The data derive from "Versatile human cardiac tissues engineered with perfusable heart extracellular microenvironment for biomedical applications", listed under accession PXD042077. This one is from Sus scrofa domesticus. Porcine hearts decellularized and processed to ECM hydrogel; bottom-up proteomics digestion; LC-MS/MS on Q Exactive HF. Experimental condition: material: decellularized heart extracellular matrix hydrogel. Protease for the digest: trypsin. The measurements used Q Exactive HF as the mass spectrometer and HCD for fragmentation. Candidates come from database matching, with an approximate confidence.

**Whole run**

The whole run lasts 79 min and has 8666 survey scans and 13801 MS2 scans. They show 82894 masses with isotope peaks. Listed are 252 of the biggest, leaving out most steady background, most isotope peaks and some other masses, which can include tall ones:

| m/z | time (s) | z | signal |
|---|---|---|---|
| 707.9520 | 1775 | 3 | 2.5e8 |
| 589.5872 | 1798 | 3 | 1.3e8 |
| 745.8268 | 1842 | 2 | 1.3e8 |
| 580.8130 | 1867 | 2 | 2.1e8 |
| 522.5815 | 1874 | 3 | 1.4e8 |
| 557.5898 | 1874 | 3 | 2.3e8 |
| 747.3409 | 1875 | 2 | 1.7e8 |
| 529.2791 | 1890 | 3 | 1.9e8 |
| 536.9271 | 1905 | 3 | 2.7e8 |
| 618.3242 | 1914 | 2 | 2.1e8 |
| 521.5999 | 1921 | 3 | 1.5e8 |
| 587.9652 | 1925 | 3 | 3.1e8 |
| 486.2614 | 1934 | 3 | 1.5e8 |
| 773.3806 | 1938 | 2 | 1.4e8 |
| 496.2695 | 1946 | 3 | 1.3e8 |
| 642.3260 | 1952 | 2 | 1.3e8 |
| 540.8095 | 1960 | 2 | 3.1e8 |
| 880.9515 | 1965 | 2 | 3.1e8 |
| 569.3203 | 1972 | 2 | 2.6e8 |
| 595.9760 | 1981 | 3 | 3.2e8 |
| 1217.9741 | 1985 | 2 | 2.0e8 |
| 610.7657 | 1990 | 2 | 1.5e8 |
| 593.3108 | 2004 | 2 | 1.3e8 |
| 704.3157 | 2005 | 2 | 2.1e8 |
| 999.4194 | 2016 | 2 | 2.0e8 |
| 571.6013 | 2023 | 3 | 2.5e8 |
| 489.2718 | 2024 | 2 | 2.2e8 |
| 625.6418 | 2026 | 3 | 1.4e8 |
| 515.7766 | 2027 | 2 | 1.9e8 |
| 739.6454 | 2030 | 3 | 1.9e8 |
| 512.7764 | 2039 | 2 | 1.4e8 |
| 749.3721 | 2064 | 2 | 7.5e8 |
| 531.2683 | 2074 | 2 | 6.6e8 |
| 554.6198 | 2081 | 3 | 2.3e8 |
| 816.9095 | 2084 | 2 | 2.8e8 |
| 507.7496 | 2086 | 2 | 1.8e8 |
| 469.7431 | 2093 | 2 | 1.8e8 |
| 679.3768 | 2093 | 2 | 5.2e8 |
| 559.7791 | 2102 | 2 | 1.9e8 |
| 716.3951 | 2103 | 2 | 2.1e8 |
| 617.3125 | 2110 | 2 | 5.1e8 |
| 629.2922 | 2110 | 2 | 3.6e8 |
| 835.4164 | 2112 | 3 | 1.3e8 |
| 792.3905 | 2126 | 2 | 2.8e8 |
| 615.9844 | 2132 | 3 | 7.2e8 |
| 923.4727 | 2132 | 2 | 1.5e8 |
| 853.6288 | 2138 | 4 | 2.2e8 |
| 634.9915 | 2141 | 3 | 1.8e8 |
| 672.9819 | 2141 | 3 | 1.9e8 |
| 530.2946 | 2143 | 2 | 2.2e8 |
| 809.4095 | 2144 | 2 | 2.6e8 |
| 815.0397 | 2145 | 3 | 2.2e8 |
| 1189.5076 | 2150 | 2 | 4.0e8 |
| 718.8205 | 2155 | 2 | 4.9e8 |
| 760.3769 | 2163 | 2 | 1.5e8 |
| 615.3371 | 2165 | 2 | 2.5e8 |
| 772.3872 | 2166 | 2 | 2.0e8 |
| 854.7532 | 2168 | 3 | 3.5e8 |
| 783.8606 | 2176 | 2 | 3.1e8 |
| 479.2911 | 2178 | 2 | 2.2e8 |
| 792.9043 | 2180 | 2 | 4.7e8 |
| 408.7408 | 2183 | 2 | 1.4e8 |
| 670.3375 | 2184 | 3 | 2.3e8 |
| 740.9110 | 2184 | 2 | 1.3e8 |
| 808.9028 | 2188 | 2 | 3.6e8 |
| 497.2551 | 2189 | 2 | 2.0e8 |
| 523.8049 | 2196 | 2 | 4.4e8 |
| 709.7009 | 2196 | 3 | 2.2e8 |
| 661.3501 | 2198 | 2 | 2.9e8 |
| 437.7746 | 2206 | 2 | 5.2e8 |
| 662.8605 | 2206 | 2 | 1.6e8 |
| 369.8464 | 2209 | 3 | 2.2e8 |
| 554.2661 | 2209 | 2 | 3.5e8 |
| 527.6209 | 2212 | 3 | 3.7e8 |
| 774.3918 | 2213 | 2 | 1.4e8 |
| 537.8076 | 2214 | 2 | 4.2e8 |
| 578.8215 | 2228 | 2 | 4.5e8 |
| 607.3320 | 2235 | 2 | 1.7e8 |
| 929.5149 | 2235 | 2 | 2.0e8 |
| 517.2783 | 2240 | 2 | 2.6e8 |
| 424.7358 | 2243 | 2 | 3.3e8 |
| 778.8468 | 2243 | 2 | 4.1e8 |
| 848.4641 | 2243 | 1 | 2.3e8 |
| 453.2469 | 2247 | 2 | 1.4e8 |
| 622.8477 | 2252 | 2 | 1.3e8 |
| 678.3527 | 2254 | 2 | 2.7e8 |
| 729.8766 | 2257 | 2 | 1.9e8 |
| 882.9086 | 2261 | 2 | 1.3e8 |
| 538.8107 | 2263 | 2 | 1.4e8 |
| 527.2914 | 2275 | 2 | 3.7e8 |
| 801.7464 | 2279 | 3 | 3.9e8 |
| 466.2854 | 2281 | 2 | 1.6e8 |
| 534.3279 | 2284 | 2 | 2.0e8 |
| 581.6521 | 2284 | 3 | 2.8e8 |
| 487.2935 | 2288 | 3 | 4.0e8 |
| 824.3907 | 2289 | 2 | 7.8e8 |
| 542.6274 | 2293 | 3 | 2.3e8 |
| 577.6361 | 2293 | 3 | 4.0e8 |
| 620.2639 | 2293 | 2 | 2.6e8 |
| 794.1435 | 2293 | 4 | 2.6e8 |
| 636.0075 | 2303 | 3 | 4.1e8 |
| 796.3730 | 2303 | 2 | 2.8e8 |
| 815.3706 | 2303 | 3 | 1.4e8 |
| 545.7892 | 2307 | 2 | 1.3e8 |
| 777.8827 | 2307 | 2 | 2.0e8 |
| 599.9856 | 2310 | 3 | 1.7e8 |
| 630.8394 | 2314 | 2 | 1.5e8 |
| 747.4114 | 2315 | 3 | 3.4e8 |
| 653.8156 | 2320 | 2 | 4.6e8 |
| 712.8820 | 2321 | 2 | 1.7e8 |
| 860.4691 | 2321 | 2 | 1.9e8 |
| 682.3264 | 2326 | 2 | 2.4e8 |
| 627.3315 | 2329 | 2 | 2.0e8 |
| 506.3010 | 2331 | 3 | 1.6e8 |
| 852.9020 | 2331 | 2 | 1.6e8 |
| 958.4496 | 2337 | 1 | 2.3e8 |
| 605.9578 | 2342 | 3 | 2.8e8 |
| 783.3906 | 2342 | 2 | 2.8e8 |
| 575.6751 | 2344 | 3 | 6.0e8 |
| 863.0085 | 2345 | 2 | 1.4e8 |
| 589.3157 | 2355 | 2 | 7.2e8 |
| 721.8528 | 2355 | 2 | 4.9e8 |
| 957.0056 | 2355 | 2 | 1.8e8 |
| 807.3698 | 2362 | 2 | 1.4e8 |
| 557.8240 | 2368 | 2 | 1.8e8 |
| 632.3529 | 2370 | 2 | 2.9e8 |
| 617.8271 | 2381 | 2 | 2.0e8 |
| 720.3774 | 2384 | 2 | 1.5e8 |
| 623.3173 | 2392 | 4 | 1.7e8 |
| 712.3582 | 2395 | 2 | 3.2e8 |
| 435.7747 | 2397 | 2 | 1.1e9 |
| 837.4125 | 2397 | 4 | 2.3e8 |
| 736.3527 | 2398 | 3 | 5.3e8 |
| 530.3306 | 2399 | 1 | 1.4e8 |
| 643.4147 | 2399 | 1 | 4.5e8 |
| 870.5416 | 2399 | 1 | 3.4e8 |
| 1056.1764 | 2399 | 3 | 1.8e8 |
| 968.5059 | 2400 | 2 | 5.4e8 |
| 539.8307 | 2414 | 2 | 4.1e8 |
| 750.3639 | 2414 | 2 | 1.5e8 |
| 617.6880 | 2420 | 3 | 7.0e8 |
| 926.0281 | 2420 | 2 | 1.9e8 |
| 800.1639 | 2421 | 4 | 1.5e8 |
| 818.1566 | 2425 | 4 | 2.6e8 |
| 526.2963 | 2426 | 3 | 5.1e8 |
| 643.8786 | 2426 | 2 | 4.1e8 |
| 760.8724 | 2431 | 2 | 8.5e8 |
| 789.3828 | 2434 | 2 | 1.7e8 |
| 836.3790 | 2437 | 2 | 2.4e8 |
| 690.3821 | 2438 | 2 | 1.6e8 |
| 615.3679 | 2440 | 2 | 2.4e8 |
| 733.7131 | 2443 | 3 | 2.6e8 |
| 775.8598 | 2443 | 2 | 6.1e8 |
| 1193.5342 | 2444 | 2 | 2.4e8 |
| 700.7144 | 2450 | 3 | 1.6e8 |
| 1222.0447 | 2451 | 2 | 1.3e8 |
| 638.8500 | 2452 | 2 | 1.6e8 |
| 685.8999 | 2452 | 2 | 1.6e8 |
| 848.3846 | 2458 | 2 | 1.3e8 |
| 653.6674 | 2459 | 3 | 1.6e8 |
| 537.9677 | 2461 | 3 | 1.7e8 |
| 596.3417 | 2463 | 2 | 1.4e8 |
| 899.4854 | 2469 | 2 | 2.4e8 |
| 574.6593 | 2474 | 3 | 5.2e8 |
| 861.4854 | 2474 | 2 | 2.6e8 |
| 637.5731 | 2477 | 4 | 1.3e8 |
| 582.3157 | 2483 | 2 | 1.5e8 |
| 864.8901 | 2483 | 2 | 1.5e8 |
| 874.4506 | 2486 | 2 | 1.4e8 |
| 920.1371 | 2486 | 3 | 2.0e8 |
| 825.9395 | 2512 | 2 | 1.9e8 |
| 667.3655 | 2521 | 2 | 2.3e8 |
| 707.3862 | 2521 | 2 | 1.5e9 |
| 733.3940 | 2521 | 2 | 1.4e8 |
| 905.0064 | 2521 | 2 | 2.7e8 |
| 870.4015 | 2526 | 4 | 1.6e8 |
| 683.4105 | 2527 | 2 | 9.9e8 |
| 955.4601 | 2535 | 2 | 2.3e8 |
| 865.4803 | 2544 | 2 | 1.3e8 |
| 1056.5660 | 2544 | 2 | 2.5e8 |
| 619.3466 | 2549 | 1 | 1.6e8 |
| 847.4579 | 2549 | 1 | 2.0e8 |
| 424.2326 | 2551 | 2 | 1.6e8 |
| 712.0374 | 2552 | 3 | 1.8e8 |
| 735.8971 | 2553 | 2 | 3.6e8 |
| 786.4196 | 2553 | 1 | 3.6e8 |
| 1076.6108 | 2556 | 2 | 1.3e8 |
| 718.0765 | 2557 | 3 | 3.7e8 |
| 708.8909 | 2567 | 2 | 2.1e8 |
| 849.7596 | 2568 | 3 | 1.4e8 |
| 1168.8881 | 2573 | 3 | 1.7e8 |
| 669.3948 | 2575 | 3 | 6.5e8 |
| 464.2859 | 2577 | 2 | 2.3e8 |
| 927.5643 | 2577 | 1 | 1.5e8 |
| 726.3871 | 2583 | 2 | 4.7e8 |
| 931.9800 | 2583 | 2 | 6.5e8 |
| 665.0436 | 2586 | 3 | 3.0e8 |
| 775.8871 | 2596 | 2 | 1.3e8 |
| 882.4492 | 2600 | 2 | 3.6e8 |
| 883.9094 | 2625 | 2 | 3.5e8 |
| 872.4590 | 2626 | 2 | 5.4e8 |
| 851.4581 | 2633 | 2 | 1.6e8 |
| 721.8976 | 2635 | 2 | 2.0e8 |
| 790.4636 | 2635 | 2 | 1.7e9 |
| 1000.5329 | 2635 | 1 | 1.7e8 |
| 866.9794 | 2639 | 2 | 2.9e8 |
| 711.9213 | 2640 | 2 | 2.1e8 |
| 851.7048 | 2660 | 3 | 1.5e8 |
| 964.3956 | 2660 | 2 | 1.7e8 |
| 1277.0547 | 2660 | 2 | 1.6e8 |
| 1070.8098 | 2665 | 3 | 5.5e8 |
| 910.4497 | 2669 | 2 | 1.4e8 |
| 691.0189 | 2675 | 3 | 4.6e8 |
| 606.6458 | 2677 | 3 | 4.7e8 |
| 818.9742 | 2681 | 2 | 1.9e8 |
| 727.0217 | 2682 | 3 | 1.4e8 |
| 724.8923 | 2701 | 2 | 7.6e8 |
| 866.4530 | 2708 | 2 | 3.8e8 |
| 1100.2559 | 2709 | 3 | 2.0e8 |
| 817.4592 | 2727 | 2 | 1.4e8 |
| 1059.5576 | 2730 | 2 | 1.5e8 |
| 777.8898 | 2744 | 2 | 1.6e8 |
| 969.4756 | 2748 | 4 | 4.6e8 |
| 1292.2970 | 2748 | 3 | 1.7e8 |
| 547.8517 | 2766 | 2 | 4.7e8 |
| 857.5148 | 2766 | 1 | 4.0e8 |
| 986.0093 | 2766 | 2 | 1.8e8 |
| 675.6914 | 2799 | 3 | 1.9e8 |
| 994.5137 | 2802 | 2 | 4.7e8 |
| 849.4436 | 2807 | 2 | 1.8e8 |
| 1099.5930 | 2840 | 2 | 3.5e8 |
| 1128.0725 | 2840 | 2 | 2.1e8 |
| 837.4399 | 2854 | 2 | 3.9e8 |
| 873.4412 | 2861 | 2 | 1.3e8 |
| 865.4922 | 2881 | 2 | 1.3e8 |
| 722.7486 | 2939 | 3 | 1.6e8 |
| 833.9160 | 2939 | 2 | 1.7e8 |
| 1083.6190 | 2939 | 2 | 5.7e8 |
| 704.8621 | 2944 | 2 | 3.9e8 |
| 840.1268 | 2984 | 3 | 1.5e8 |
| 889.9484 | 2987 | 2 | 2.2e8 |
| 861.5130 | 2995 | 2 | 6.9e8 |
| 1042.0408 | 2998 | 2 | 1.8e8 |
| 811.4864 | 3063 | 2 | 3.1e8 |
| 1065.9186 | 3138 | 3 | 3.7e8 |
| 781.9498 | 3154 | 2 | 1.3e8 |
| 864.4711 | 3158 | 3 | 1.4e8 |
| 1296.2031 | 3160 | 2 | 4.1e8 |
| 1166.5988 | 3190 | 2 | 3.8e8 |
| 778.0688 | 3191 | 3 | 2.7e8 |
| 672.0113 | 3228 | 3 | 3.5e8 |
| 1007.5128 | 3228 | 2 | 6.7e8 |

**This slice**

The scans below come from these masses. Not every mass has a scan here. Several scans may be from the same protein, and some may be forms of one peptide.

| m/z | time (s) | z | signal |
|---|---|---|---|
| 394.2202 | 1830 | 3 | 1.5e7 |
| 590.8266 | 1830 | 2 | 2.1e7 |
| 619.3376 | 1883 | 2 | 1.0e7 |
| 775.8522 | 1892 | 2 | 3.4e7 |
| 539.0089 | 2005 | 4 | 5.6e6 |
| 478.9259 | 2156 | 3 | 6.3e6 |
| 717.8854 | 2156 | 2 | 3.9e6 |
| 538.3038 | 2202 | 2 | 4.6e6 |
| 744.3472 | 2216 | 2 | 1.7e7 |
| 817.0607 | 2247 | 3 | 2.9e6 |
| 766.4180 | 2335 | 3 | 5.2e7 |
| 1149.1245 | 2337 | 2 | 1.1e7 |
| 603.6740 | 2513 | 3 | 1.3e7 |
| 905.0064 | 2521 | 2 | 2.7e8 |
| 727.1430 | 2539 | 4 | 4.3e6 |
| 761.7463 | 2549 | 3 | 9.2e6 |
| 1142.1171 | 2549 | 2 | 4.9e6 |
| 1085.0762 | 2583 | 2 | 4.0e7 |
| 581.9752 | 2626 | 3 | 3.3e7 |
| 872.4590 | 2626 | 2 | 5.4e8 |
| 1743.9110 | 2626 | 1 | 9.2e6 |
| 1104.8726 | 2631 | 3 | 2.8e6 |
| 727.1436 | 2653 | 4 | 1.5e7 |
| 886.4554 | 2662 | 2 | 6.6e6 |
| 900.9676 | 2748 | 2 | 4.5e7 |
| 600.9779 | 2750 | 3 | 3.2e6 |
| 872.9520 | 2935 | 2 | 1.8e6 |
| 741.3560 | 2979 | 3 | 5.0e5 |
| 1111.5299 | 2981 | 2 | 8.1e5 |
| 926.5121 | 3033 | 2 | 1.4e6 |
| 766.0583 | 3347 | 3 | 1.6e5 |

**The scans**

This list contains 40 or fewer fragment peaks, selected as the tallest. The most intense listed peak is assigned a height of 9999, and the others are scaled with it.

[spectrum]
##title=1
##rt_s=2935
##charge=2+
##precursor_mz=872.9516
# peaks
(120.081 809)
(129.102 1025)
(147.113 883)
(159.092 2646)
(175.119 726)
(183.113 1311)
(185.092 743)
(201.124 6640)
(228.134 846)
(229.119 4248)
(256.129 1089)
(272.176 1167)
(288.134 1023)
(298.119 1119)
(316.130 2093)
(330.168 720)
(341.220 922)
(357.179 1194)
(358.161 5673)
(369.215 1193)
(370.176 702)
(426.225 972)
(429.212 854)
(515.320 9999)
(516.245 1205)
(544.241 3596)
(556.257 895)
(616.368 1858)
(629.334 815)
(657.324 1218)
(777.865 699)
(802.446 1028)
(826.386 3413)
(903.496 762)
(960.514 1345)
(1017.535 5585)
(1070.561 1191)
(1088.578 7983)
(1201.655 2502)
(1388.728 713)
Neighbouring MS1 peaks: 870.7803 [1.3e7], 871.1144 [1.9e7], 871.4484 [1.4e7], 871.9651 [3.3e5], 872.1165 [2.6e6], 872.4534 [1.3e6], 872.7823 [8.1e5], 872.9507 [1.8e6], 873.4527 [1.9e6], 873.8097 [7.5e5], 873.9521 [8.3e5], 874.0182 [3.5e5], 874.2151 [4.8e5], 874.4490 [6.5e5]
What each peak is:
- y1, 147.113
- y5, 515.320
- y6, 616.368
- y7, 802.446
- y8, 903.496
- y9, 960.514
- y10, 1017.535
- y11, 1088.578
- y12, 1201.655
- b2, 229.119
- b3, 358.161
- b4, 544.241
- b5, 657.324
- y1-18, 129.102
- y11-18, 1070.561
- a2, 201.124
- a3, 330.168
- a4, 516.245
- a5, 629.334
- PS internal, 185.092
- PSA internal, 256.129
- TW internal, 288.134
- EW-18 internal, 298.119
- EW internal, 316.130
- TPSA internal, 357.179
- PSAL internal, 369.215
- LEW internal, 429.212
- Imm-W, 159.092
Best candidate: N(deam)LEWIAGGTWTPSALK
P(correct): 0.98
Protein: Collagen alpha-2(VI) chain (A0A480W6C8)

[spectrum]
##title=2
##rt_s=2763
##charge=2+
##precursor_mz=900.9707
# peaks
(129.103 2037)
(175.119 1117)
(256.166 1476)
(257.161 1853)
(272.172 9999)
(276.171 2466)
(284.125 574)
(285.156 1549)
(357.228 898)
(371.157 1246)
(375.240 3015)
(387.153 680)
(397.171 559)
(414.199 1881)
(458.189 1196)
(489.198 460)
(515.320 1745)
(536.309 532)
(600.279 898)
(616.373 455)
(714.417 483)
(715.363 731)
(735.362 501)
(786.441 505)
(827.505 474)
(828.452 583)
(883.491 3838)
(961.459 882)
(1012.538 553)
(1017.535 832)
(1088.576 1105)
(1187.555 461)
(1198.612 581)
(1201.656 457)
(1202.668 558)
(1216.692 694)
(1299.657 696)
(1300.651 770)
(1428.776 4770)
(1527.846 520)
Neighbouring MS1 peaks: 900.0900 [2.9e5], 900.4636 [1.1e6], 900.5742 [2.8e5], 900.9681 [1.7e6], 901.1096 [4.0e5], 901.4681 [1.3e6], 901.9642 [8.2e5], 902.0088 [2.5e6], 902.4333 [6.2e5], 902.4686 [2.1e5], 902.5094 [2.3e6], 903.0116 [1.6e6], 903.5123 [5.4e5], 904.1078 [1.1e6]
What each peak is:
- y5, 515.320
- y6, 616.373
- y10, 1017.535
- y11, 1088.576
- y12, 1201.656
- b2, 285.156
- b3, 414.199
- b4, 600.279
- y1-18, 129.103
- b3-17, 397.171
- a2, 257.161
- y12+i, 1202.668
Best candidate: (cam)-NLEWIAGGTWTPSALK
P(correct): 0.35
Protein: Collagen alpha-2(VI) chain (A0A480W6C8), if the peptide is right

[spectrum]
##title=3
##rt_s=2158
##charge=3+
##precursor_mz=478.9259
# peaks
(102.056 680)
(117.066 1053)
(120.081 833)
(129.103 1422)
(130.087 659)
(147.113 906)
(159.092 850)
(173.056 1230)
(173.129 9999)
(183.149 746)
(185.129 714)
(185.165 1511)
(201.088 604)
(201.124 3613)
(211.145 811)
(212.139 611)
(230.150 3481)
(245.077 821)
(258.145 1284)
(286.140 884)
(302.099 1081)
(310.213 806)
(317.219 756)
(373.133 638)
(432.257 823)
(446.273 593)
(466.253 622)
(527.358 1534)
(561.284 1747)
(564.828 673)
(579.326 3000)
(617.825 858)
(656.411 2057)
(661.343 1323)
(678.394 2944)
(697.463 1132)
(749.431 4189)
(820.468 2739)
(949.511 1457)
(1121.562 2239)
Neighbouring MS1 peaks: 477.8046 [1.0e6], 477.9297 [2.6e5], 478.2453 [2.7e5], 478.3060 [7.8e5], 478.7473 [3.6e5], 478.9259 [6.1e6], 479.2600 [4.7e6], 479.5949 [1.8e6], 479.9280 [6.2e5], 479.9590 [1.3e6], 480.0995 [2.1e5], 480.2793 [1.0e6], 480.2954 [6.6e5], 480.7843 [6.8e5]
What each peak is:
- y1, 147.113
- y3, 432.257
- y4, 579.326
- y5, 678.394
- y6, 749.431
- y7, 820.468
- y8, 949.511
- y10, 1121.562
- y10^2, 561.284
- y11^2, 617.825
- y12^2, 661.343
- b2, 201.124
- y1-18, 129.103
- y1-17, 130.087
- y2-18, 258.145
- y8-18^2, 466.253
- a2, 173.129
- GD internal, 173.056
- EA internal, 201.088
- DE internal, 245.077
- LGD internal, 286.140
- GDE internal, 302.099
- GDEA internal, 373.133
- Imm-E, 102.056
- Imm-F, 120.081
Best candidate: ISLGDEAAVFREK
P(correct): 0.99
Protein: Collagen alpha-2(VI) chain (A0A480W6C8)

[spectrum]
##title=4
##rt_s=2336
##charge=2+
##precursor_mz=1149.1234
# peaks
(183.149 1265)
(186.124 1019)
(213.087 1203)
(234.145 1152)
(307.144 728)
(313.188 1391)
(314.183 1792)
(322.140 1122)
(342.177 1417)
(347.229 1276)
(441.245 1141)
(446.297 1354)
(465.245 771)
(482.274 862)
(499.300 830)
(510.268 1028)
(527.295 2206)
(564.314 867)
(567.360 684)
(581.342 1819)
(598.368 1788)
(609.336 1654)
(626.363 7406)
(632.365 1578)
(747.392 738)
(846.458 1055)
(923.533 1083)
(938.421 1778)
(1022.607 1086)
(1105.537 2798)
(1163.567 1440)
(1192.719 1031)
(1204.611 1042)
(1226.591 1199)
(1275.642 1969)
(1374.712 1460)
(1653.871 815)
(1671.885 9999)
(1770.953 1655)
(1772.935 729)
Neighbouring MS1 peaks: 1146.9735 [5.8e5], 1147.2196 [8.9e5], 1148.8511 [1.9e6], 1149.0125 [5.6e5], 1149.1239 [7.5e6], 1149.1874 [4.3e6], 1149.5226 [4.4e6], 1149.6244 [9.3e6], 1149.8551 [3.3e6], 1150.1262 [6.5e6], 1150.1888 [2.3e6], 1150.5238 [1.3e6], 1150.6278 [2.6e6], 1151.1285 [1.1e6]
What each peak is:
- y2, 234.145
- y3, 347.229
- y4, 446.297
- y6, 632.365
- y7, 747.392
- y8, 846.458
- y11, 1105.537
- y12, 1204.611
- y13, 1275.642
- y14, 1374.712
- y17, 1671.885
- y18, 1770.953
- b1, 186.124
- b2, 314.183
- b4, 527.295
- b5, 626.363
- b8, 923.533
- b9, 1022.607
- b11, 1192.719
- y17-18, 1653.871
- b4-17, 510.268
- b5-17, 609.336
- a4, 499.300
- a5, 598.368
- NVV internal, 313.188
- QNV internal, 342.177
- QNVV internal, 441.245
Best candidate: (cam)-KQNVVPTVVAVGSDVDADVLSK
P(correct): 0.90
Protein: Collagen alpha-2(VI) chain (A0A480W6C8)

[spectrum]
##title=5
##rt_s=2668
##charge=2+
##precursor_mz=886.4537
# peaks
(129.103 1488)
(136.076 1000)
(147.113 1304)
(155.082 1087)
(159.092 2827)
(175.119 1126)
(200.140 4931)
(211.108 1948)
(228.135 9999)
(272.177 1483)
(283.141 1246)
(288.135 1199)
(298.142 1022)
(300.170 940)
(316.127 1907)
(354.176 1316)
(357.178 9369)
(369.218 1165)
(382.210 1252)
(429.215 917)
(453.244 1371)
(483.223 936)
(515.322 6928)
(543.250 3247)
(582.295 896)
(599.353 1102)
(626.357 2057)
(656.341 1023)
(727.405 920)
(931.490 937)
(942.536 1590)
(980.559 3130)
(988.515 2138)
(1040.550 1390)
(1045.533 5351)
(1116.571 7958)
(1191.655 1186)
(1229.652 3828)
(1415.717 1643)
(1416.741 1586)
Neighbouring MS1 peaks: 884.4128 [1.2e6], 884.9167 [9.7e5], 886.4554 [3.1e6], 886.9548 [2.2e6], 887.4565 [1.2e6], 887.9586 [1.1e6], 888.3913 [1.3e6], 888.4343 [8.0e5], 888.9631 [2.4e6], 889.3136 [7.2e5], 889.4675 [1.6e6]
What each peak is:
- y1, 147.113
- y5, 515.322
- y8, 931.490
- y9, 988.515
- y10, 1045.533
- y11, 1116.571
- y12, 1229.652
- b2, 228.135
- b3, 357.178
- b5, 656.341
- y1-18, 129.103
- y6-18, 626.357
- b2-17, 211.108
- a2, 200.140
- WI-28 internal, 272.177
- TW internal, 288.135
- WI internal, 300.170
- EW internal, 316.127
- LEW internal, 429.215
- Imm-W, 159.092
Best candidate: NLEWIAGGTWT(fo)PSALK
P(correct): 0.50
Alternatives: NLEWIAGGT(fo)WTPSALK (0.35)
The site of the modification is ambiguous.
Protein: Collagen alpha-2(VI) chain (A0A480W6C8)

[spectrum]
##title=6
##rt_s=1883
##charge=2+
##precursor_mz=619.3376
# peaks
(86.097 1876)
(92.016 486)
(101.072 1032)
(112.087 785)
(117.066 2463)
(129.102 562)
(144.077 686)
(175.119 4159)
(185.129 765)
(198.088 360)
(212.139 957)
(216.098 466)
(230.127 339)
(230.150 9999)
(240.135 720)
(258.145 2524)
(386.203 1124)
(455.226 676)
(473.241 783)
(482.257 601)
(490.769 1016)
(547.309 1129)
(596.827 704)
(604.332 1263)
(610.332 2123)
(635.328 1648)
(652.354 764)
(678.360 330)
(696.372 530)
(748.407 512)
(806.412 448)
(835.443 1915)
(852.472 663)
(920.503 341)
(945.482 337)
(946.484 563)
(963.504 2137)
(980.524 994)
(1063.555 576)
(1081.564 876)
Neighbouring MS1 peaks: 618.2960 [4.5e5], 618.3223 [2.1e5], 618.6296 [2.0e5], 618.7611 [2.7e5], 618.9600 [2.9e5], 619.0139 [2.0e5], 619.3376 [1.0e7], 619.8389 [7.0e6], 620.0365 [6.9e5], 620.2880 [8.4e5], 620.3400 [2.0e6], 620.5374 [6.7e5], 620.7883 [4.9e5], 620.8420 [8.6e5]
What each peak is:
- y1, 175.119
- y5, 652.354
- y7, 852.472
- y8, 980.524
- y8^2, 490.769
- y9^2, 547.309
- b2, 258.145
- b3, 386.203
- b4, 473.241
- b9, 1063.555
- y5-17, 635.328
- y6-17, 748.407
- y7-17, 835.443
- y8-17, 963.504
- y8-17^2, 482.257
- b2-18, 240.135
- b4-18, 455.226
- a1, 117.066
- a2, 230.150
- p-18^2, 610.332
- QS-18 internal, 198.088
- QS internal, 216.098
- Imm-L/I, 86.097
- Imm-Q, 101.072
- Imm-R-17, 112.087
Best candidate: (cam)-SLQSISSFRR
P(correct): 0.75
Protein: Collagen alpha-2(VI) chain (A0A480W6C8), if the peptide is right

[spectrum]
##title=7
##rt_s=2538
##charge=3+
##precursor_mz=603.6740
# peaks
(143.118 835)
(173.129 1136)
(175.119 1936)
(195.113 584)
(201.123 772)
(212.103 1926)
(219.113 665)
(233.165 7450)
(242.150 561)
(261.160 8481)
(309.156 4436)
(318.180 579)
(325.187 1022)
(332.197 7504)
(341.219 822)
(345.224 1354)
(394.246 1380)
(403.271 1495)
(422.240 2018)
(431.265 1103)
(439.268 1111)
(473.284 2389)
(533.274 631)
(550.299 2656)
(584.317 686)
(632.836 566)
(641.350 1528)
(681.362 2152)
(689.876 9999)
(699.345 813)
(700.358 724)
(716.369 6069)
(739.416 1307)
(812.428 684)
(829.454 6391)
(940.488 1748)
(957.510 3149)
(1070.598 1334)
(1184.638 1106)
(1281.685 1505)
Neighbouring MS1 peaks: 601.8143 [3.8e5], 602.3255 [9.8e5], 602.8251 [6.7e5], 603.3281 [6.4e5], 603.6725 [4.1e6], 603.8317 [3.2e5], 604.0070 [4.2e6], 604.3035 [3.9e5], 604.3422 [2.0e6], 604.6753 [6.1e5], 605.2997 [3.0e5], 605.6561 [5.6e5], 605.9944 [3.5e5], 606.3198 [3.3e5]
What each peak is:
- y1, 175.119
- y3, 345.224
- y4, 473.284
- y6, 716.369
- y7, 829.454
- y8, 957.510
- y9, 1070.598
- y10, 1184.638
- y11, 1281.685
- y11^2, 641.350
- y12^2, 689.876
- b2, 261.160
- b3, 332.197
- b4, 431.265
- b7, 739.416
- y5-18, 584.317
- y6-17, 699.345
- y7-17, 812.428
- y8-17, 940.488
- y11-17^2, 632.836
- y12-17^2, 681.362
- a2, 233.165
- a4, 403.271
- PP internal, 195.113
- PN internal, 212.103
- FA internal, 219.113
- LQ internal, 242.150
- PPN internal, 309.156
- FAV internal, 318.180
- PNL internal, 325.187
- PPNL internal, 422.240
- PPNLQ internal, 550.299
Best candidate: LFAVPPNLQLNEQGLR
P(correct): 0.99
Protein: Collagen alpha-2(VI) chain (A0A480W6C8)

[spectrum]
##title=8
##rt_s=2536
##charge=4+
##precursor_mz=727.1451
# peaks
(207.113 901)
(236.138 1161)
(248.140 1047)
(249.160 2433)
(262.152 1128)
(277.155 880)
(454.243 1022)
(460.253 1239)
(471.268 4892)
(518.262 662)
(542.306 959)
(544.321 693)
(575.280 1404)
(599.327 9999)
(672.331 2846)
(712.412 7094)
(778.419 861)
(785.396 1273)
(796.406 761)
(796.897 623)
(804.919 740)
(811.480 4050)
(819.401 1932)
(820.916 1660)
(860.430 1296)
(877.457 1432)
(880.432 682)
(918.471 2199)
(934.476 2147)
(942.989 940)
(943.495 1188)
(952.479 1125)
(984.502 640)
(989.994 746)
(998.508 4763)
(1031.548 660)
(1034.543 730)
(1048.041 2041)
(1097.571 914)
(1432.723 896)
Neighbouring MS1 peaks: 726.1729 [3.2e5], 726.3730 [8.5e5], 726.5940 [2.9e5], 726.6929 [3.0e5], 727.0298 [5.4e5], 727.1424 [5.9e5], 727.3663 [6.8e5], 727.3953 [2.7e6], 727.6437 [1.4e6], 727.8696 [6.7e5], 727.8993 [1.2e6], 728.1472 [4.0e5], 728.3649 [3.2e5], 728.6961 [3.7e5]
What each peak is:
- y5, 471.268
- y5^2, 236.138
- y6, 542.306
- y7, 599.327
- y8, 712.412
- y9, 811.480
- b2, 277.155
- b13, 1432.723
- b14^2, 785.396
- b15^2, 820.916
- b16^2, 877.457
- b17^2, 934.476
- b18^2, 998.508
- b19^2, 1048.041
- b20^2, 1097.571
- y5-17, 454.243
- b18-17^2, 989.994
- a2, 249.160
Best candidate: YLNSFSH(cam)VGTGIVHAINQVVLGAPAGAR
P(correct): 0.25
Alternatives: YLNSFSHVGTGIVH(cam)AINQVVLGAPAGAR (0.05)
The site of the modification is ambiguous.
Protein: Collagen alpha-2(VI) chain (A0A480W6C8), if the peptide is right

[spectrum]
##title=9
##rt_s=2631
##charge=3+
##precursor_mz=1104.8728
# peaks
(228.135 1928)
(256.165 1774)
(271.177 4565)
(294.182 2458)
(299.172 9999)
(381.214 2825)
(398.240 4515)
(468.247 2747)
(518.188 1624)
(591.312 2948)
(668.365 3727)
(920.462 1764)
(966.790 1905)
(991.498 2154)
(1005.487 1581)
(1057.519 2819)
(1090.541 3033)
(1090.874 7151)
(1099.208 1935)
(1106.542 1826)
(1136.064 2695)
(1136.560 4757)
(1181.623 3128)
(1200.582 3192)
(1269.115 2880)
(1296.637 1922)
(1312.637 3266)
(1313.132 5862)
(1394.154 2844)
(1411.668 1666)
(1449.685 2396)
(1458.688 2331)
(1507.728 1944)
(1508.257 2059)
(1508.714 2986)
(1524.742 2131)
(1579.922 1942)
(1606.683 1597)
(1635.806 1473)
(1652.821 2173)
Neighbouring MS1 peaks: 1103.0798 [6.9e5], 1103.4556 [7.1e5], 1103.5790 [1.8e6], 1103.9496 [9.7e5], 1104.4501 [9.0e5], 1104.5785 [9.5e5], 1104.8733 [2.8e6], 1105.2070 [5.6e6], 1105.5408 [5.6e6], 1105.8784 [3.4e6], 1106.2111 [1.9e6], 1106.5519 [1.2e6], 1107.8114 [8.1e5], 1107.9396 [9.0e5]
What each peak is:
- y2, 294.182
- y3, 381.214
- y4, 468.247
- y6, 668.365
- y10, 1181.623
- y10^2, 591.312
- y11, 1296.637
- y12, 1411.668
- y13, 1524.742
- y14, 1652.821
- y20^2, 1136.064
- y22^2, 1269.115
- y23^2, 1312.637
- y24^2, 1394.154
- y26^2, 1507.728
- y26^3, 1005.487
- y28^3, 1057.519
- b3, 299.172
- b4, 398.240
- b11, 1200.582
- y14-17, 1635.806
- y25-17^2, 1449.685
- a3, 271.177
- p-17^3, 1099.208
- VQ internal, 228.135
- GVV internal, 256.165
- y20^2+i, 1136.560
- y23^2+i, 1313.132
Best candidate: (carb)-VGVVQYSHEGTFEAIQLDDERIDSLSSFK
P(correct): 0.85
Protein: Collagen alpha-2(VI) chain (A0A480W6C8)

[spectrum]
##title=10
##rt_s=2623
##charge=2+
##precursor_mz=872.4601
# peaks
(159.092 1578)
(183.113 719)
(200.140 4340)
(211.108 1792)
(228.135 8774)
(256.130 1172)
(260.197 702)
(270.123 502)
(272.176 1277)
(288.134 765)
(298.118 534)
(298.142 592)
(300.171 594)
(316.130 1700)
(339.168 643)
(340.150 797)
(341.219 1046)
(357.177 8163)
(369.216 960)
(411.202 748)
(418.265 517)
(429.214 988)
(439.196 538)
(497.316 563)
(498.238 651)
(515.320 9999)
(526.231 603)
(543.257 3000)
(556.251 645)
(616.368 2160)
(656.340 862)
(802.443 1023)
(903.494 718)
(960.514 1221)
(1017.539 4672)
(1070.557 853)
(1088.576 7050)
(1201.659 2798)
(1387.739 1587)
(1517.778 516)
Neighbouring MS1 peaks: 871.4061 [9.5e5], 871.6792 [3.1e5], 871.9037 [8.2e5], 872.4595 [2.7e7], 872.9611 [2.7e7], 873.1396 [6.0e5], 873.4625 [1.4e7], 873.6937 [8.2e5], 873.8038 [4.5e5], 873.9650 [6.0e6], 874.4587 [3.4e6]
Compared with scan 1, the neutral mass is about 0.98 Da lighter. Shared peaks include that scan's y5, y6, y7, y8, y9, y10, y11 and y12. Moved by the same mass: scan 1's b2 to 228.135, b3 to 357.177, b4 to 543.257, b5 to 656.340.
What each peak is:
- y2, 260.197
- y4, 418.265
- y5, 515.320
- y6, 616.368
- y7, 802.443
- y8, 903.494
- y9, 960.514
- y10, 1017.539
- y11, 1088.576
- y12, 1201.659
- y13, 1387.739
- b2, 228.135
- b3, 357.177
- b4, 543.257
- b5, 656.340
- y11-18, 1070.557
- b2-17, 211.108
- b3-18, 339.168
- b3-17, 340.150
- b4-17, 526.231
- a2, 200.140
- PSA internal, 256.130
- TW-18 internal, 270.123
- WI-28 internal, 272.176
- TW internal, 288.134
- EW-18 internal, 298.118
- WI internal, 300.171
- EW internal, 316.130
- PSAL internal, 369.216
- LEW-18 internal, 411.202
- LEW internal, 429.214
- Imm-W, 159.092
Best candidate: NLEWIAGGTWTPSALK
P(correct): 0.99
Protein: Collagen alpha-2(VI) chain (A0A480W6C8)

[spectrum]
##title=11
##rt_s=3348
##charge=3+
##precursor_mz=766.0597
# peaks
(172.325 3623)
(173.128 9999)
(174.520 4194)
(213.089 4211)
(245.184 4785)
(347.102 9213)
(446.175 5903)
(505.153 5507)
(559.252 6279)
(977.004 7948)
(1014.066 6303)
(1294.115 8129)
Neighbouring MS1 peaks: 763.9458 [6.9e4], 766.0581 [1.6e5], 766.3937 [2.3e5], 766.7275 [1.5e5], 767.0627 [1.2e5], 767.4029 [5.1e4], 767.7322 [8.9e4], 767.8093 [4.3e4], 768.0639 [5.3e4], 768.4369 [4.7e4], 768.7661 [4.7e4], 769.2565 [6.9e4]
What each peak is:
- y2, 245.184
- b3, 347.102
- b4, 446.175
- b5, 559.252
Best candidate: C(cam)GEVLPDIDTLLIHVTDC(cam)II
P(correct): 0.60
Protein: Optineurin (OPTN, Q7YS99), if the peptide is right

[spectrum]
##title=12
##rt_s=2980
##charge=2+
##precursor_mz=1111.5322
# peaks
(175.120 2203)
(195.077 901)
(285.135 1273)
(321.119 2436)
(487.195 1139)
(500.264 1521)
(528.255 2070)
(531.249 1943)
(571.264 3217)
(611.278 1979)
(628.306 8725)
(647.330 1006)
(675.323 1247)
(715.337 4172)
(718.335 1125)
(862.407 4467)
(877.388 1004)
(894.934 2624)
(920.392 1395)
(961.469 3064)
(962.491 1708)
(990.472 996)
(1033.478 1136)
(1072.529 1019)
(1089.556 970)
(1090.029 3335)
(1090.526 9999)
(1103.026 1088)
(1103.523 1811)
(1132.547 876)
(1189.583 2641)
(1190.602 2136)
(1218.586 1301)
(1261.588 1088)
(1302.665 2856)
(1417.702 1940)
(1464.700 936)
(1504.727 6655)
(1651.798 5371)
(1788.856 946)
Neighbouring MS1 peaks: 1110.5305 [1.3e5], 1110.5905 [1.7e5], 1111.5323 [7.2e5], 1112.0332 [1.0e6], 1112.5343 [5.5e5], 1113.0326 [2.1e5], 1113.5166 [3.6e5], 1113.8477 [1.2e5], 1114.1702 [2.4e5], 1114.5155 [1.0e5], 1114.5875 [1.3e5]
What each peak is:
- y1, 175.120
- y5, 531.249
- y6, 628.306
- y7, 715.337
- y8, 862.407
- y9, 961.469
- y10, 1090.526
- y11, 1189.583
- y12, 1302.665
- y13, 1417.702
- y14, 1504.727
- y15, 1651.798
- b3, 321.119
- b5, 571.264
- b6, 718.335
- b8, 920.392
- b9, 1033.478
- b10, 1132.547
- b11, 1261.588
- b16, 1788.856
- b16^2, 894.934
- y6-17, 611.278
- p-17^2, 1103.026
- HF internal, 285.135
- HFSD internal, 487.195
- p-17^2+i, 1103.523
Best candidate: (carb)-YGGLHFSDLVEVFSPPGSDR
P(correct): 0.85
Protein: Collagen alpha-2(VI) chain (A0A480W6C8)

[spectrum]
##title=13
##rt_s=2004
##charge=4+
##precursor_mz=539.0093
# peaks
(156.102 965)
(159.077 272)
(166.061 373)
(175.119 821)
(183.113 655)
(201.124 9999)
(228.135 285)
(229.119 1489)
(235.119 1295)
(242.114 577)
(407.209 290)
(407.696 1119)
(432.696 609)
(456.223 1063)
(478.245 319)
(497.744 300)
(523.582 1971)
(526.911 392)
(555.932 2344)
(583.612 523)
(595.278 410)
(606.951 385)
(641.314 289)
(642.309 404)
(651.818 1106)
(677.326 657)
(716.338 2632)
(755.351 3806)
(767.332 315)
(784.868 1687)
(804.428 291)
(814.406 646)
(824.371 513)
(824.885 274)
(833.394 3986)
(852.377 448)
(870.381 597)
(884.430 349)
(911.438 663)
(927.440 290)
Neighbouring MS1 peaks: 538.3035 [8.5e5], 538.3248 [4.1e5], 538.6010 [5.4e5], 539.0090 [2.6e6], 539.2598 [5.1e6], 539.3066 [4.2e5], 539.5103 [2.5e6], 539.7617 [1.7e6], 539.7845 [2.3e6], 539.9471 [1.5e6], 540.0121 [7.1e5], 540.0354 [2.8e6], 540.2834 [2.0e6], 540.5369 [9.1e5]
What each peak is:
- y1, 175.119
- y3, 407.209
- y4, 478.245
- y5, 641.314
- y6, 755.351
- y7, 870.381
- y9^2, 595.278
- y10^2, 651.818
- y11^2, 716.338
- y12^2, 784.868
- y12^3, 523.582
- y13^2, 833.394
- y13^3, 555.932
- y15^2, 927.440
- y16^3, 642.309
- b2, 229.119
- y7-18, 852.377
- y13-17^2, 824.885
- a2, 201.124
- AS internal, 159.077
- PH internal, 235.119
Best candidate: DIASTPHELYRN(deam)NYATMR
P(correct): 0.65
Alternatives: DIASTPHELYRNN(deam)YATMR (0.30)
The site of the modification is ambiguous.
Protein: Collagen alpha-2(VI) chain (A0A480W6C8)

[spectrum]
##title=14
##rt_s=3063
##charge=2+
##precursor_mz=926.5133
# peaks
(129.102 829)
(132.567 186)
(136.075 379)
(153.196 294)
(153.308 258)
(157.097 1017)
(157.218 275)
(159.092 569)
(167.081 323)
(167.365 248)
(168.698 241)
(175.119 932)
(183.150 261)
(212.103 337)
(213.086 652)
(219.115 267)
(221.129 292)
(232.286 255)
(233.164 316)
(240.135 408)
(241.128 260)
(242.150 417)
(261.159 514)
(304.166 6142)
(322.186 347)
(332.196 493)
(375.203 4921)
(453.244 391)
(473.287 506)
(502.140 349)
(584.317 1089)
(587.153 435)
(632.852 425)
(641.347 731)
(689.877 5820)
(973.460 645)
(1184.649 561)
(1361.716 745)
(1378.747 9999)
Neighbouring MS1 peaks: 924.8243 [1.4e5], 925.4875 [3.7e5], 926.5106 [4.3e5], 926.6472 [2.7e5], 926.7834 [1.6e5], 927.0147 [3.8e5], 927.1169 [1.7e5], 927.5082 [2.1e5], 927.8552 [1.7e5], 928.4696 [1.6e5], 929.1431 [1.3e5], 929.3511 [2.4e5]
Relative to scan 7, the neutral mass is about 43.01 Da heavier. Shared peaks include scan 7's y1, y4, y10, y11^2 and y12^2. Shifted by that mass: scan 7's b2 to 304.166, b3 to 375.203.
What each peak is:
- y1, 175.119
- y4, 473.287
- y10, 1184.649
- y11^2, 641.347
- y12, 1378.747
- y12^2, 689.877
- b1, 157.097
- b2, 304.166
- b3, 375.203
- y5-18, 584.317
- b12-18, 1361.716
- a1, 129.102
- PN internal, 212.103
- FA internal, 219.115
- LQ internal, 242.150
- PNLQ internal, 453.244
Best candidate: (carb)-LFAVPPNLQLNEQGLR
P(correct): 0.90
Protein: Collagen alpha-2(VI) chain (A0A480W6C8)

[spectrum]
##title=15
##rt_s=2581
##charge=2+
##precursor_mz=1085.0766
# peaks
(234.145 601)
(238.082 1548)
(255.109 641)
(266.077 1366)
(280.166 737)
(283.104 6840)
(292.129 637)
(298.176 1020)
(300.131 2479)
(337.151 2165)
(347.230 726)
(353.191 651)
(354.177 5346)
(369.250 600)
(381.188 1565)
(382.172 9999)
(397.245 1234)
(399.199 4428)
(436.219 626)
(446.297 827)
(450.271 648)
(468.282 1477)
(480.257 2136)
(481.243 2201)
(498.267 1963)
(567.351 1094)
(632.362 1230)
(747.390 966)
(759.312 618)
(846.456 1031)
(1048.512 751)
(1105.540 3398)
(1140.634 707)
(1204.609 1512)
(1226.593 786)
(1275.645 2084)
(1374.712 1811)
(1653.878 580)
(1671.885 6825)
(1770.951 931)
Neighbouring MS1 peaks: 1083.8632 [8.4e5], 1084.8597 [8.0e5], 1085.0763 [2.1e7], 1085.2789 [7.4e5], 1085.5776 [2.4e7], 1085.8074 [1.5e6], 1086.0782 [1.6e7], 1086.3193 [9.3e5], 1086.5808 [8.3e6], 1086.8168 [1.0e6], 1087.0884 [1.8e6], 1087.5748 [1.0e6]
Against scan 4, this peptide measures about 128.09 Da lighter. Shared peaks include that scan's y7, y8, y11, y12, y13, y14, y17 and y18. Shifted by that mass: that scan's b4 to 399.199 (b3 here), b5 to 498.267 (b4 here).
What each peak is:
- y2, 234.145
- y3, 347.230
- y4, 446.297
- y6, 632.362
- y7, 747.390
- y8, 846.456
- y10, 1048.512
- y11, 1105.540
- y12, 1204.609
- y13, 1275.645
- y14, 1374.712
- y17, 1671.885
- y18, 1770.951
- b2, 300.131
- b3, 399.199
- b4, 498.267
- y17-18, 1653.878
- b2-17, 283.104
- b3-18, 381.188
- b3-17, 382.172
- b4-18, 480.257
- b4-17, 481.243
- VPT-18 internal, 280.166
- VPT internal, 298.176
- VVAV internal, 369.250
- VVPT internal, 397.245
- PTVVA internal, 468.282
- PTVVAV internal, 567.351
Best candidate: (cam)-QNVVPTVVAVGSDVDADVLSK
P(correct): 0.65
Protein: Collagen alpha-2(VI) chain (A0A480W6C8), if the peptide is right

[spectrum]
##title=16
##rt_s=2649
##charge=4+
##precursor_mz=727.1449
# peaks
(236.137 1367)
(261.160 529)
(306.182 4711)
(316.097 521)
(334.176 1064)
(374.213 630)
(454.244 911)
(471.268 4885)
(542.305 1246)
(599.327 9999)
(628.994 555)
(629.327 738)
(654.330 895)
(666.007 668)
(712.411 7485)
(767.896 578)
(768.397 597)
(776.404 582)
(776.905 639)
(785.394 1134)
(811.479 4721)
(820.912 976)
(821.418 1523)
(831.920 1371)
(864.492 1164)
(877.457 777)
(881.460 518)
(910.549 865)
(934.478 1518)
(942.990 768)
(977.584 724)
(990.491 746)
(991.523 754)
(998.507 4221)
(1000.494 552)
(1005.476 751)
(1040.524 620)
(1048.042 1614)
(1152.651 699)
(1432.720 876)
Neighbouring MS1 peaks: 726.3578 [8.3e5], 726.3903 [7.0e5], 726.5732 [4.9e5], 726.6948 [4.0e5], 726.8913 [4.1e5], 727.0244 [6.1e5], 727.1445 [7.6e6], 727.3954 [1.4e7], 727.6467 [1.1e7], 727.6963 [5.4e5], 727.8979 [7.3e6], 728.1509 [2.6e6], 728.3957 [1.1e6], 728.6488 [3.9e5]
What each peak is:
- y4, 374.213
- y5, 471.268
- y5^2, 236.137
- y6, 542.305
- y7, 599.327
- y8, 712.411
- y9, 811.479
- y10, 910.549
- y12, 1152.651
- b2, 334.176
- b8, 1005.476
- b13, 1432.720
- b14^2, 785.394
- b15^2, 820.912
- b16^2, 877.457
- b17^2, 934.478
- b18^2, 998.507
- b18^3, 666.007
- b19^2, 1048.042
- y5-17, 454.244
- a2, 306.182
- b15^2+i, 821.418
Best candidate: (cam)-YLNSFSHVGTGIVHAINQVVLGAPAGAR
P(correct): 0.45
Alternatives: YLNSFSH(cam)VGTGIVHAINQVVLGAPAGAR (0.10)
The site of the modification is ambiguous.
Protein: Collagen alpha-2(VI) chain (A0A480W6C8), if the peptide is right

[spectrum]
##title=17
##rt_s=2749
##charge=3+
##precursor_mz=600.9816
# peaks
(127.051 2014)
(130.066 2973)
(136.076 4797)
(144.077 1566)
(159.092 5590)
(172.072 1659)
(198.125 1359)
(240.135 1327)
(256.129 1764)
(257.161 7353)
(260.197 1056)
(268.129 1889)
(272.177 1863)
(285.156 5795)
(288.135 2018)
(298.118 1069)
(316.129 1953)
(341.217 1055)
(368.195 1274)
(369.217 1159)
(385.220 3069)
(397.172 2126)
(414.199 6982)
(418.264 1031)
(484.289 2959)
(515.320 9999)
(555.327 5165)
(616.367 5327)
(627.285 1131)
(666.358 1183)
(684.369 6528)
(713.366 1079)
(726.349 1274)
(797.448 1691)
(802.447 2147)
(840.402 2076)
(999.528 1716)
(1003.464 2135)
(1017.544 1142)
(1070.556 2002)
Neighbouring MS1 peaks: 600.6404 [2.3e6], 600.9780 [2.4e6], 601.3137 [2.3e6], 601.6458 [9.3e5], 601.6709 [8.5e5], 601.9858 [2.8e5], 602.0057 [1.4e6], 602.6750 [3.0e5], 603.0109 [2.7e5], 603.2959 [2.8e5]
Compared with scan 10, this peptide measures about 57.02 Da heavier. Shared peaks include scan 10's y2, y4, y5, y6, y7 and y10. Shifted by that mass: that scan's b2 to 285.156, b3 to 414.199, b5 to 713.366.
What each peak is:
- y2, 260.197
- y4, 418.264
- y5, 515.320
- y6, 616.367
- y7, 802.447
- y10, 1017.544
- b1, 172.072
- b2, 285.156
- b3, 414.199
- b5, 713.366
- y10-18, 999.528
- y11-18, 1070.556
- b2-17, 268.129
- b3-17, 397.172
- a1, 144.077
- a2, 257.161
- PSA internal, 256.129
- TW internal, 288.135
- EW-18 internal, 298.118
- EW internal, 316.129
- Imm-W, 159.092
Best candidate: (cam)-NLEWIAGGTWTPSALK
P(correct): 0.85
Protein: Collagen alpha-2(VI) chain (A0A480W6C8)

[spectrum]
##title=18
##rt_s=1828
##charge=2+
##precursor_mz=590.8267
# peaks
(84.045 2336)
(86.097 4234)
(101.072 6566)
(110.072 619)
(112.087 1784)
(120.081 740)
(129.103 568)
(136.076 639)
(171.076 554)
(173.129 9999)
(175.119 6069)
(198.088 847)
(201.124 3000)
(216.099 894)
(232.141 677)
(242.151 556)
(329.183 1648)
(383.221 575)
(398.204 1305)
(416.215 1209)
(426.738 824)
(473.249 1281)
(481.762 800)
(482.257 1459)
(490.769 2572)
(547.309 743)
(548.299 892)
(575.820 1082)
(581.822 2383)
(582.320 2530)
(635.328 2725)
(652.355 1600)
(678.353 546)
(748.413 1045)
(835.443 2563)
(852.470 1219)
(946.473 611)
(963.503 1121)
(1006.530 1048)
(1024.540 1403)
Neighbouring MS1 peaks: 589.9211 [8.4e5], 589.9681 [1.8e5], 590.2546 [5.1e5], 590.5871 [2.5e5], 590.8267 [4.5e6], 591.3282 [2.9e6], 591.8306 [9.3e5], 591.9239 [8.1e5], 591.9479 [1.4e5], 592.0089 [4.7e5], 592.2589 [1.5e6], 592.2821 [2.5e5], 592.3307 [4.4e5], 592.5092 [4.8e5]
What each peak is:
- y1, 175.119
- y5, 652.355
- y6^2, 383.221
- y7, 852.470
- y7^2, 426.738
- y8^2, 490.769
- y9^2, 547.309
- b2, 201.124
- b3, 329.183
- b4, 416.215
- b9, 1006.530
- y4-17, 548.299
- y5-17, 635.328
- y6-17, 748.413
- y7-17, 835.443
- y8-17, 963.503
- y8-18^2, 481.762
- y8-17^2, 482.257
- b4-18, 398.204
- a2, 173.129
- p-18^2, 581.822
- QS-18 internal, 198.088
- QS internal, 216.099
- LQ internal, 242.151
- Imm-Q-17, 84.045
- Imm-L/I, 86.097
- Imm-Q, 101.072
- Imm-R-17, 112.087
- Imm-F, 120.081
- p-18^2+i, 582.320
Best candidate: SLQSISSFRR
P(correct): 0.99
Protein: Collagen alpha-2(VI) chain (A0A480W6C8)

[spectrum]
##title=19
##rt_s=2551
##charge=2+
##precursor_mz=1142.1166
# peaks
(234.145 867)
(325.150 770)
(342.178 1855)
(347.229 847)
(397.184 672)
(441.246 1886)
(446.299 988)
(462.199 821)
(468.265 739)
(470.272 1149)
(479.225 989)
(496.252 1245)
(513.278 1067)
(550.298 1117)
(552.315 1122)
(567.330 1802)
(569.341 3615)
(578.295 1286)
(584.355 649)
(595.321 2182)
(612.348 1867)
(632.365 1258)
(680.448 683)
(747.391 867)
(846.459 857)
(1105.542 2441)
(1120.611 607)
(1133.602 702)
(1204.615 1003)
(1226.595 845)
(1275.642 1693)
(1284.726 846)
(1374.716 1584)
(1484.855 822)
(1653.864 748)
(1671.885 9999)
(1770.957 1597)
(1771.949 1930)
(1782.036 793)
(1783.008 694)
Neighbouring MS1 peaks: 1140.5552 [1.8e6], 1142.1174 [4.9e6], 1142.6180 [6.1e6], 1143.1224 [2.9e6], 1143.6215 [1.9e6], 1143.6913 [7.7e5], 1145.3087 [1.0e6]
Against scan 4, the neutral mass is about 14.01 Da lighter. Recurring here: that scan's y7, y8, y11, y12, y13, y14, y17 and y18. Moved by the same mass: that scan's b4 to 513.278, b5 to 612.348.
What each peak is:
- y2, 234.145
- y3, 347.229
- y4, 446.299
- y6, 632.365
- y7, 747.391
- y8, 846.459
- y11, 1105.542
- y12, 1204.615
- y13, 1275.642
- y14, 1374.716
- y17, 1671.885
- y18, 1770.957
- b4, 513.278
- b5, 612.348
- y17-18, 1653.864
- b3-17, 397.184
- b4-17, 496.252
- b5-17, 595.321
- a5, 584.355
- p-17^2, 1133.602
- QNV internal, 342.178
- QNVV internal, 441.246
- y18+i, 1771.949
Best candidate: (carb)-KQNVVPTVVAVGSDVDADVLSK
P(correct): 0.85
Protein: Collagen alpha-2(VI) chain (A0A480W6C8)

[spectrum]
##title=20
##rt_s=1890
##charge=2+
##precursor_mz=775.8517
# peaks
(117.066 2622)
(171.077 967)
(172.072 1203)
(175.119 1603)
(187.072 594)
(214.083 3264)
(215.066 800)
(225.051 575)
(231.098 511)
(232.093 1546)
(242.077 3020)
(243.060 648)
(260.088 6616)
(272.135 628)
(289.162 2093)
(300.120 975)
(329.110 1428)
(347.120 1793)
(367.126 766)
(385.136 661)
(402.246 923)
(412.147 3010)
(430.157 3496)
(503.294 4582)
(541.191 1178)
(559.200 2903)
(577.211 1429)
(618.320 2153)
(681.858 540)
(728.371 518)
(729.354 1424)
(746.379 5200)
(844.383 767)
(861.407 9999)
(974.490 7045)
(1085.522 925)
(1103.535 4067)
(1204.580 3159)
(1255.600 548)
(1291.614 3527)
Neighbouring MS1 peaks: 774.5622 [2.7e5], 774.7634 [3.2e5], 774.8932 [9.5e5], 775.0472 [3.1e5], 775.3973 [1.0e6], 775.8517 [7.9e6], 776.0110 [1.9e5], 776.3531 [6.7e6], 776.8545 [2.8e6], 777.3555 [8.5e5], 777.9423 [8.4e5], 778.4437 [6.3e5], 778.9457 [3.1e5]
What each peak is:
- y1, 175.119
- y2, 289.162
- y3, 402.246
- y4, 503.294
- y5, 618.320
- y6, 746.379
- y7, 861.407
- y8, 974.490
- y9, 1103.535
- y10, 1204.580
- y11, 1291.614
- b2, 260.088
- b3, 347.120
- b5, 577.211
- y2-17, 272.135
- y6-18, 728.371
- y6-17, 729.354
- y7-17, 844.383
- y9-18, 1085.522
- b2-18, 242.077
- b3-18, 329.110
- b4-18, 430.157
- b5-18, 559.200
- a1, 117.066
- a2, 232.093
- TE internal, 231.098
Best candidate: (cam)-SDSTEIDQDTINR
P(correct): 0.75
Protein: Collagen alpha-2(VI) chain (A0A480W6C8), if the peptide is right

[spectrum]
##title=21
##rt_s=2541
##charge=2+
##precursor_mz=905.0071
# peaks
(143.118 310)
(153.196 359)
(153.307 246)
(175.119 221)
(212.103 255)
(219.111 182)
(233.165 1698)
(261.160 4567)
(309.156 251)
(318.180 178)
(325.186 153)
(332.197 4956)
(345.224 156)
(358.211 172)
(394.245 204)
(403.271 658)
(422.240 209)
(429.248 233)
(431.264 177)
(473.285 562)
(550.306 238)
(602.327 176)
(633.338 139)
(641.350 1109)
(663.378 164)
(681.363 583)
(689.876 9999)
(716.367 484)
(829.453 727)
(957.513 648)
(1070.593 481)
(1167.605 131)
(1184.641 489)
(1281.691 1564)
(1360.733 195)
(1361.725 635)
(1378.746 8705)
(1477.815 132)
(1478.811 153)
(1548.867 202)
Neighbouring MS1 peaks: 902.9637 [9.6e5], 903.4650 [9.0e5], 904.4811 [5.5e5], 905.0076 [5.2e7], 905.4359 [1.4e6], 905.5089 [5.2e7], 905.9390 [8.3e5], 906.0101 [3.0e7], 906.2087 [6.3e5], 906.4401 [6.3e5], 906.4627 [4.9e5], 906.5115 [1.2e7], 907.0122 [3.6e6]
The same neutral mass as scan 7, in a different charge state and at about the same time. The peaks in common include that scan's y6, y7, y8, y9, y10, y11, y11^2 and y12^2.
What each peak is:
- y1, 175.119
- y3, 345.224
- y4, 473.285
- y5, 602.327
- y6, 716.367
- y7, 829.453
- y8, 957.513
- y9, 1070.593
- y10, 1184.641
- y11, 1281.691
- y11^2, 641.350
- y12, 1378.746
- y12^2, 689.876
- y13, 1477.815
- b2, 261.160
- b3, 332.197
- b4, 431.264
- y10-17, 1167.605
- y12-18, 1360.733
- y12-17, 1361.725
- y12-17^2, 681.363
- a2, 233.165
- a4, 403.271
- PN internal, 212.103
- FA internal, 219.111
- PPN internal, 309.156
- FAV internal, 318.180
- PNL internal, 325.186
- PPNL internal, 422.240
- y13+i, 1478.811
Best candidate: LFAVPPNLQLNEQGLR
P(correct): 0.99
Protein: Collagen alpha-2(VI) chain (A0A480W6C8)

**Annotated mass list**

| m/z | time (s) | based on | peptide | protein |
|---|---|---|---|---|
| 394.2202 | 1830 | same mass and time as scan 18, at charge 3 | SLQSISSFRR | Collagen alpha-2(VI) chain (A0A480W6C8) |
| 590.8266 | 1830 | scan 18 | SLQSISSFRR | Collagen alpha-2(VI) chain (A0A480W6C8) |
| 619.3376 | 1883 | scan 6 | (cam)-SLQSISSFRR (uncertain) | Collagen alpha-2(VI) chain (A0A480W6C8), if the peptide is right |
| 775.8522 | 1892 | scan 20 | (cam)-SDSTEIDQDTINR (uncertain) | Collagen alpha-2(VI) chain (A0A480W6C8), if the peptide is right |
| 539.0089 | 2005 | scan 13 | DIASTPHELYRN(deam)NYATMR (site uncertain) | Collagen alpha-2(VI) chain (A0A480W6C8) |
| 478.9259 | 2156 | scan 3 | ISLGDEAAVFREK | Collagen alpha-2(VI) chain (A0A480W6C8) |
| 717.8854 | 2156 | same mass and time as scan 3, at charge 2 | ISLGDEAAVFREK | Collagen alpha-2(VI) chain (A0A480W6C8) |
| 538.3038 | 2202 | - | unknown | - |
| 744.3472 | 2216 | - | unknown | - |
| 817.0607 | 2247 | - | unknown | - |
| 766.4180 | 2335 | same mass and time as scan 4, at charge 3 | (cam)-KQNVVPTVVAVGSDVDADVLSK | Collagen alpha-2(VI) chain (A0A480W6C8) |
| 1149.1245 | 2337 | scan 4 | (cam)-KQNVVPTVVAVGSDVDADVLSK | Collagen alpha-2(VI) chain (A0A480W6C8) |
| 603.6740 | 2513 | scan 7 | LFAVPPNLQLNEQGLR | Collagen alpha-2(VI) chain (A0A480W6C8) |
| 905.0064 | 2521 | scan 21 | LFAVPPNLQLNEQGLR | Collagen alpha-2(VI) chain (A0A480W6C8) |
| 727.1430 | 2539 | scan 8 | YLNSFSH(cam)VGTGIVHAINQVVLGAPAGAR (only a guess) | Collagen alpha-2(VI) chain (A0A480W6C8), if the peptide is right |
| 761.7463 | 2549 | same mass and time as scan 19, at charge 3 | (carb)-KQNVVPTVVAVGSDVDADVLSK | Collagen alpha-2(VI) chain (A0A480W6C8) |
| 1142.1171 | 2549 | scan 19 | (carb)-KQNVVPTVVAVGSDVDADVLSK | Collagen alpha-2(VI) chain (A0A480W6C8) |
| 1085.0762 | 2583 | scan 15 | (cam)-QNVVPTVVAVGSDVDADVLSK (uncertain) | Collagen alpha-2(VI) chain (A0A480W6C8), if the peptide is right |
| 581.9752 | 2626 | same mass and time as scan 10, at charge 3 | NLEWIAGGTWTPSALK | Collagen alpha-2(VI) chain (A0A480W6C8) |
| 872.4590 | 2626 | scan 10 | NLEWIAGGTWTPSALK | Collagen alpha-2(VI) chain (A0A480W6C8) |
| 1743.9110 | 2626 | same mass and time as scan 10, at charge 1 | NLEWIAGGTWTPSALK | Collagen alpha-2(VI) chain (A0A480W6C8) |
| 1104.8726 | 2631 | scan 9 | (carb)-VGVVQYSHEGTFEAIQLDDERIDSLSSFK | Collagen alpha-2(VI) chain (A0A480W6C8) |
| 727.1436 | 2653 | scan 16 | (cam)-YLNSFSHVGTGIVHAINQVVLGAPAGAR (only a guess) | Collagen alpha-2(VI) chain (A0A480W6C8), if the peptide is right |
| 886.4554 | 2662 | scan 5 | NLEWIAGGTWT(fo)PSALK (site uncertain) | Collagen alpha-2(VI) chain (A0A480W6C8) |
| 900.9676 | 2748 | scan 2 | (cam)-NLEWIAGGTWTPSALK (only a guess) | Collagen alpha-2(VI) chain (A0A480W6C8), if the peptide is right |
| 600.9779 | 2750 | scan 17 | (cam)-NLEWIAGGTWTPSALK | Collagen alpha-2(VI) chain (A0A480W6C8) |
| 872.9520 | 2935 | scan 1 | N(deam)LEWIAGGTWTPSALK | Collagen alpha-2(VI) chain (A0A480W6C8) |
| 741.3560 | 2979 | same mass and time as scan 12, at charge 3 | (carb)-YGGLHFSDLVEVFSPPGSDR | Collagen alpha-2(VI) chain (A0A480W6C8) |
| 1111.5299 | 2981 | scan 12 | (carb)-YGGLHFSDLVEVFSPPGSDR | Collagen alpha-2(VI) chain (A0A480W6C8) |
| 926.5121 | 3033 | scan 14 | (carb)-LFAVPPNLQLNEQGLR | Collagen alpha-2(VI) chain (A0A480W6C8) |
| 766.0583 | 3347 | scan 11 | C(cam)GEVLPDIDTLLIHVTDC(cam)II (uncertain) | OPTN, if the peptide is right |

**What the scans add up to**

- Scans 1, 3, 4, 5, 7, 9, 10, 12, 13, 14, 17, 18, 19 and 21: 8 peptides of Collagen alpha-2(VI) chain (A0A480W6C8). These scans cover residues 104-123, 129-138, 195-228, 668-696, 701-716 and 974-1008 of its 1027 residues. Scans 2, 6, 8, 15, 16 and 20 may belong here too.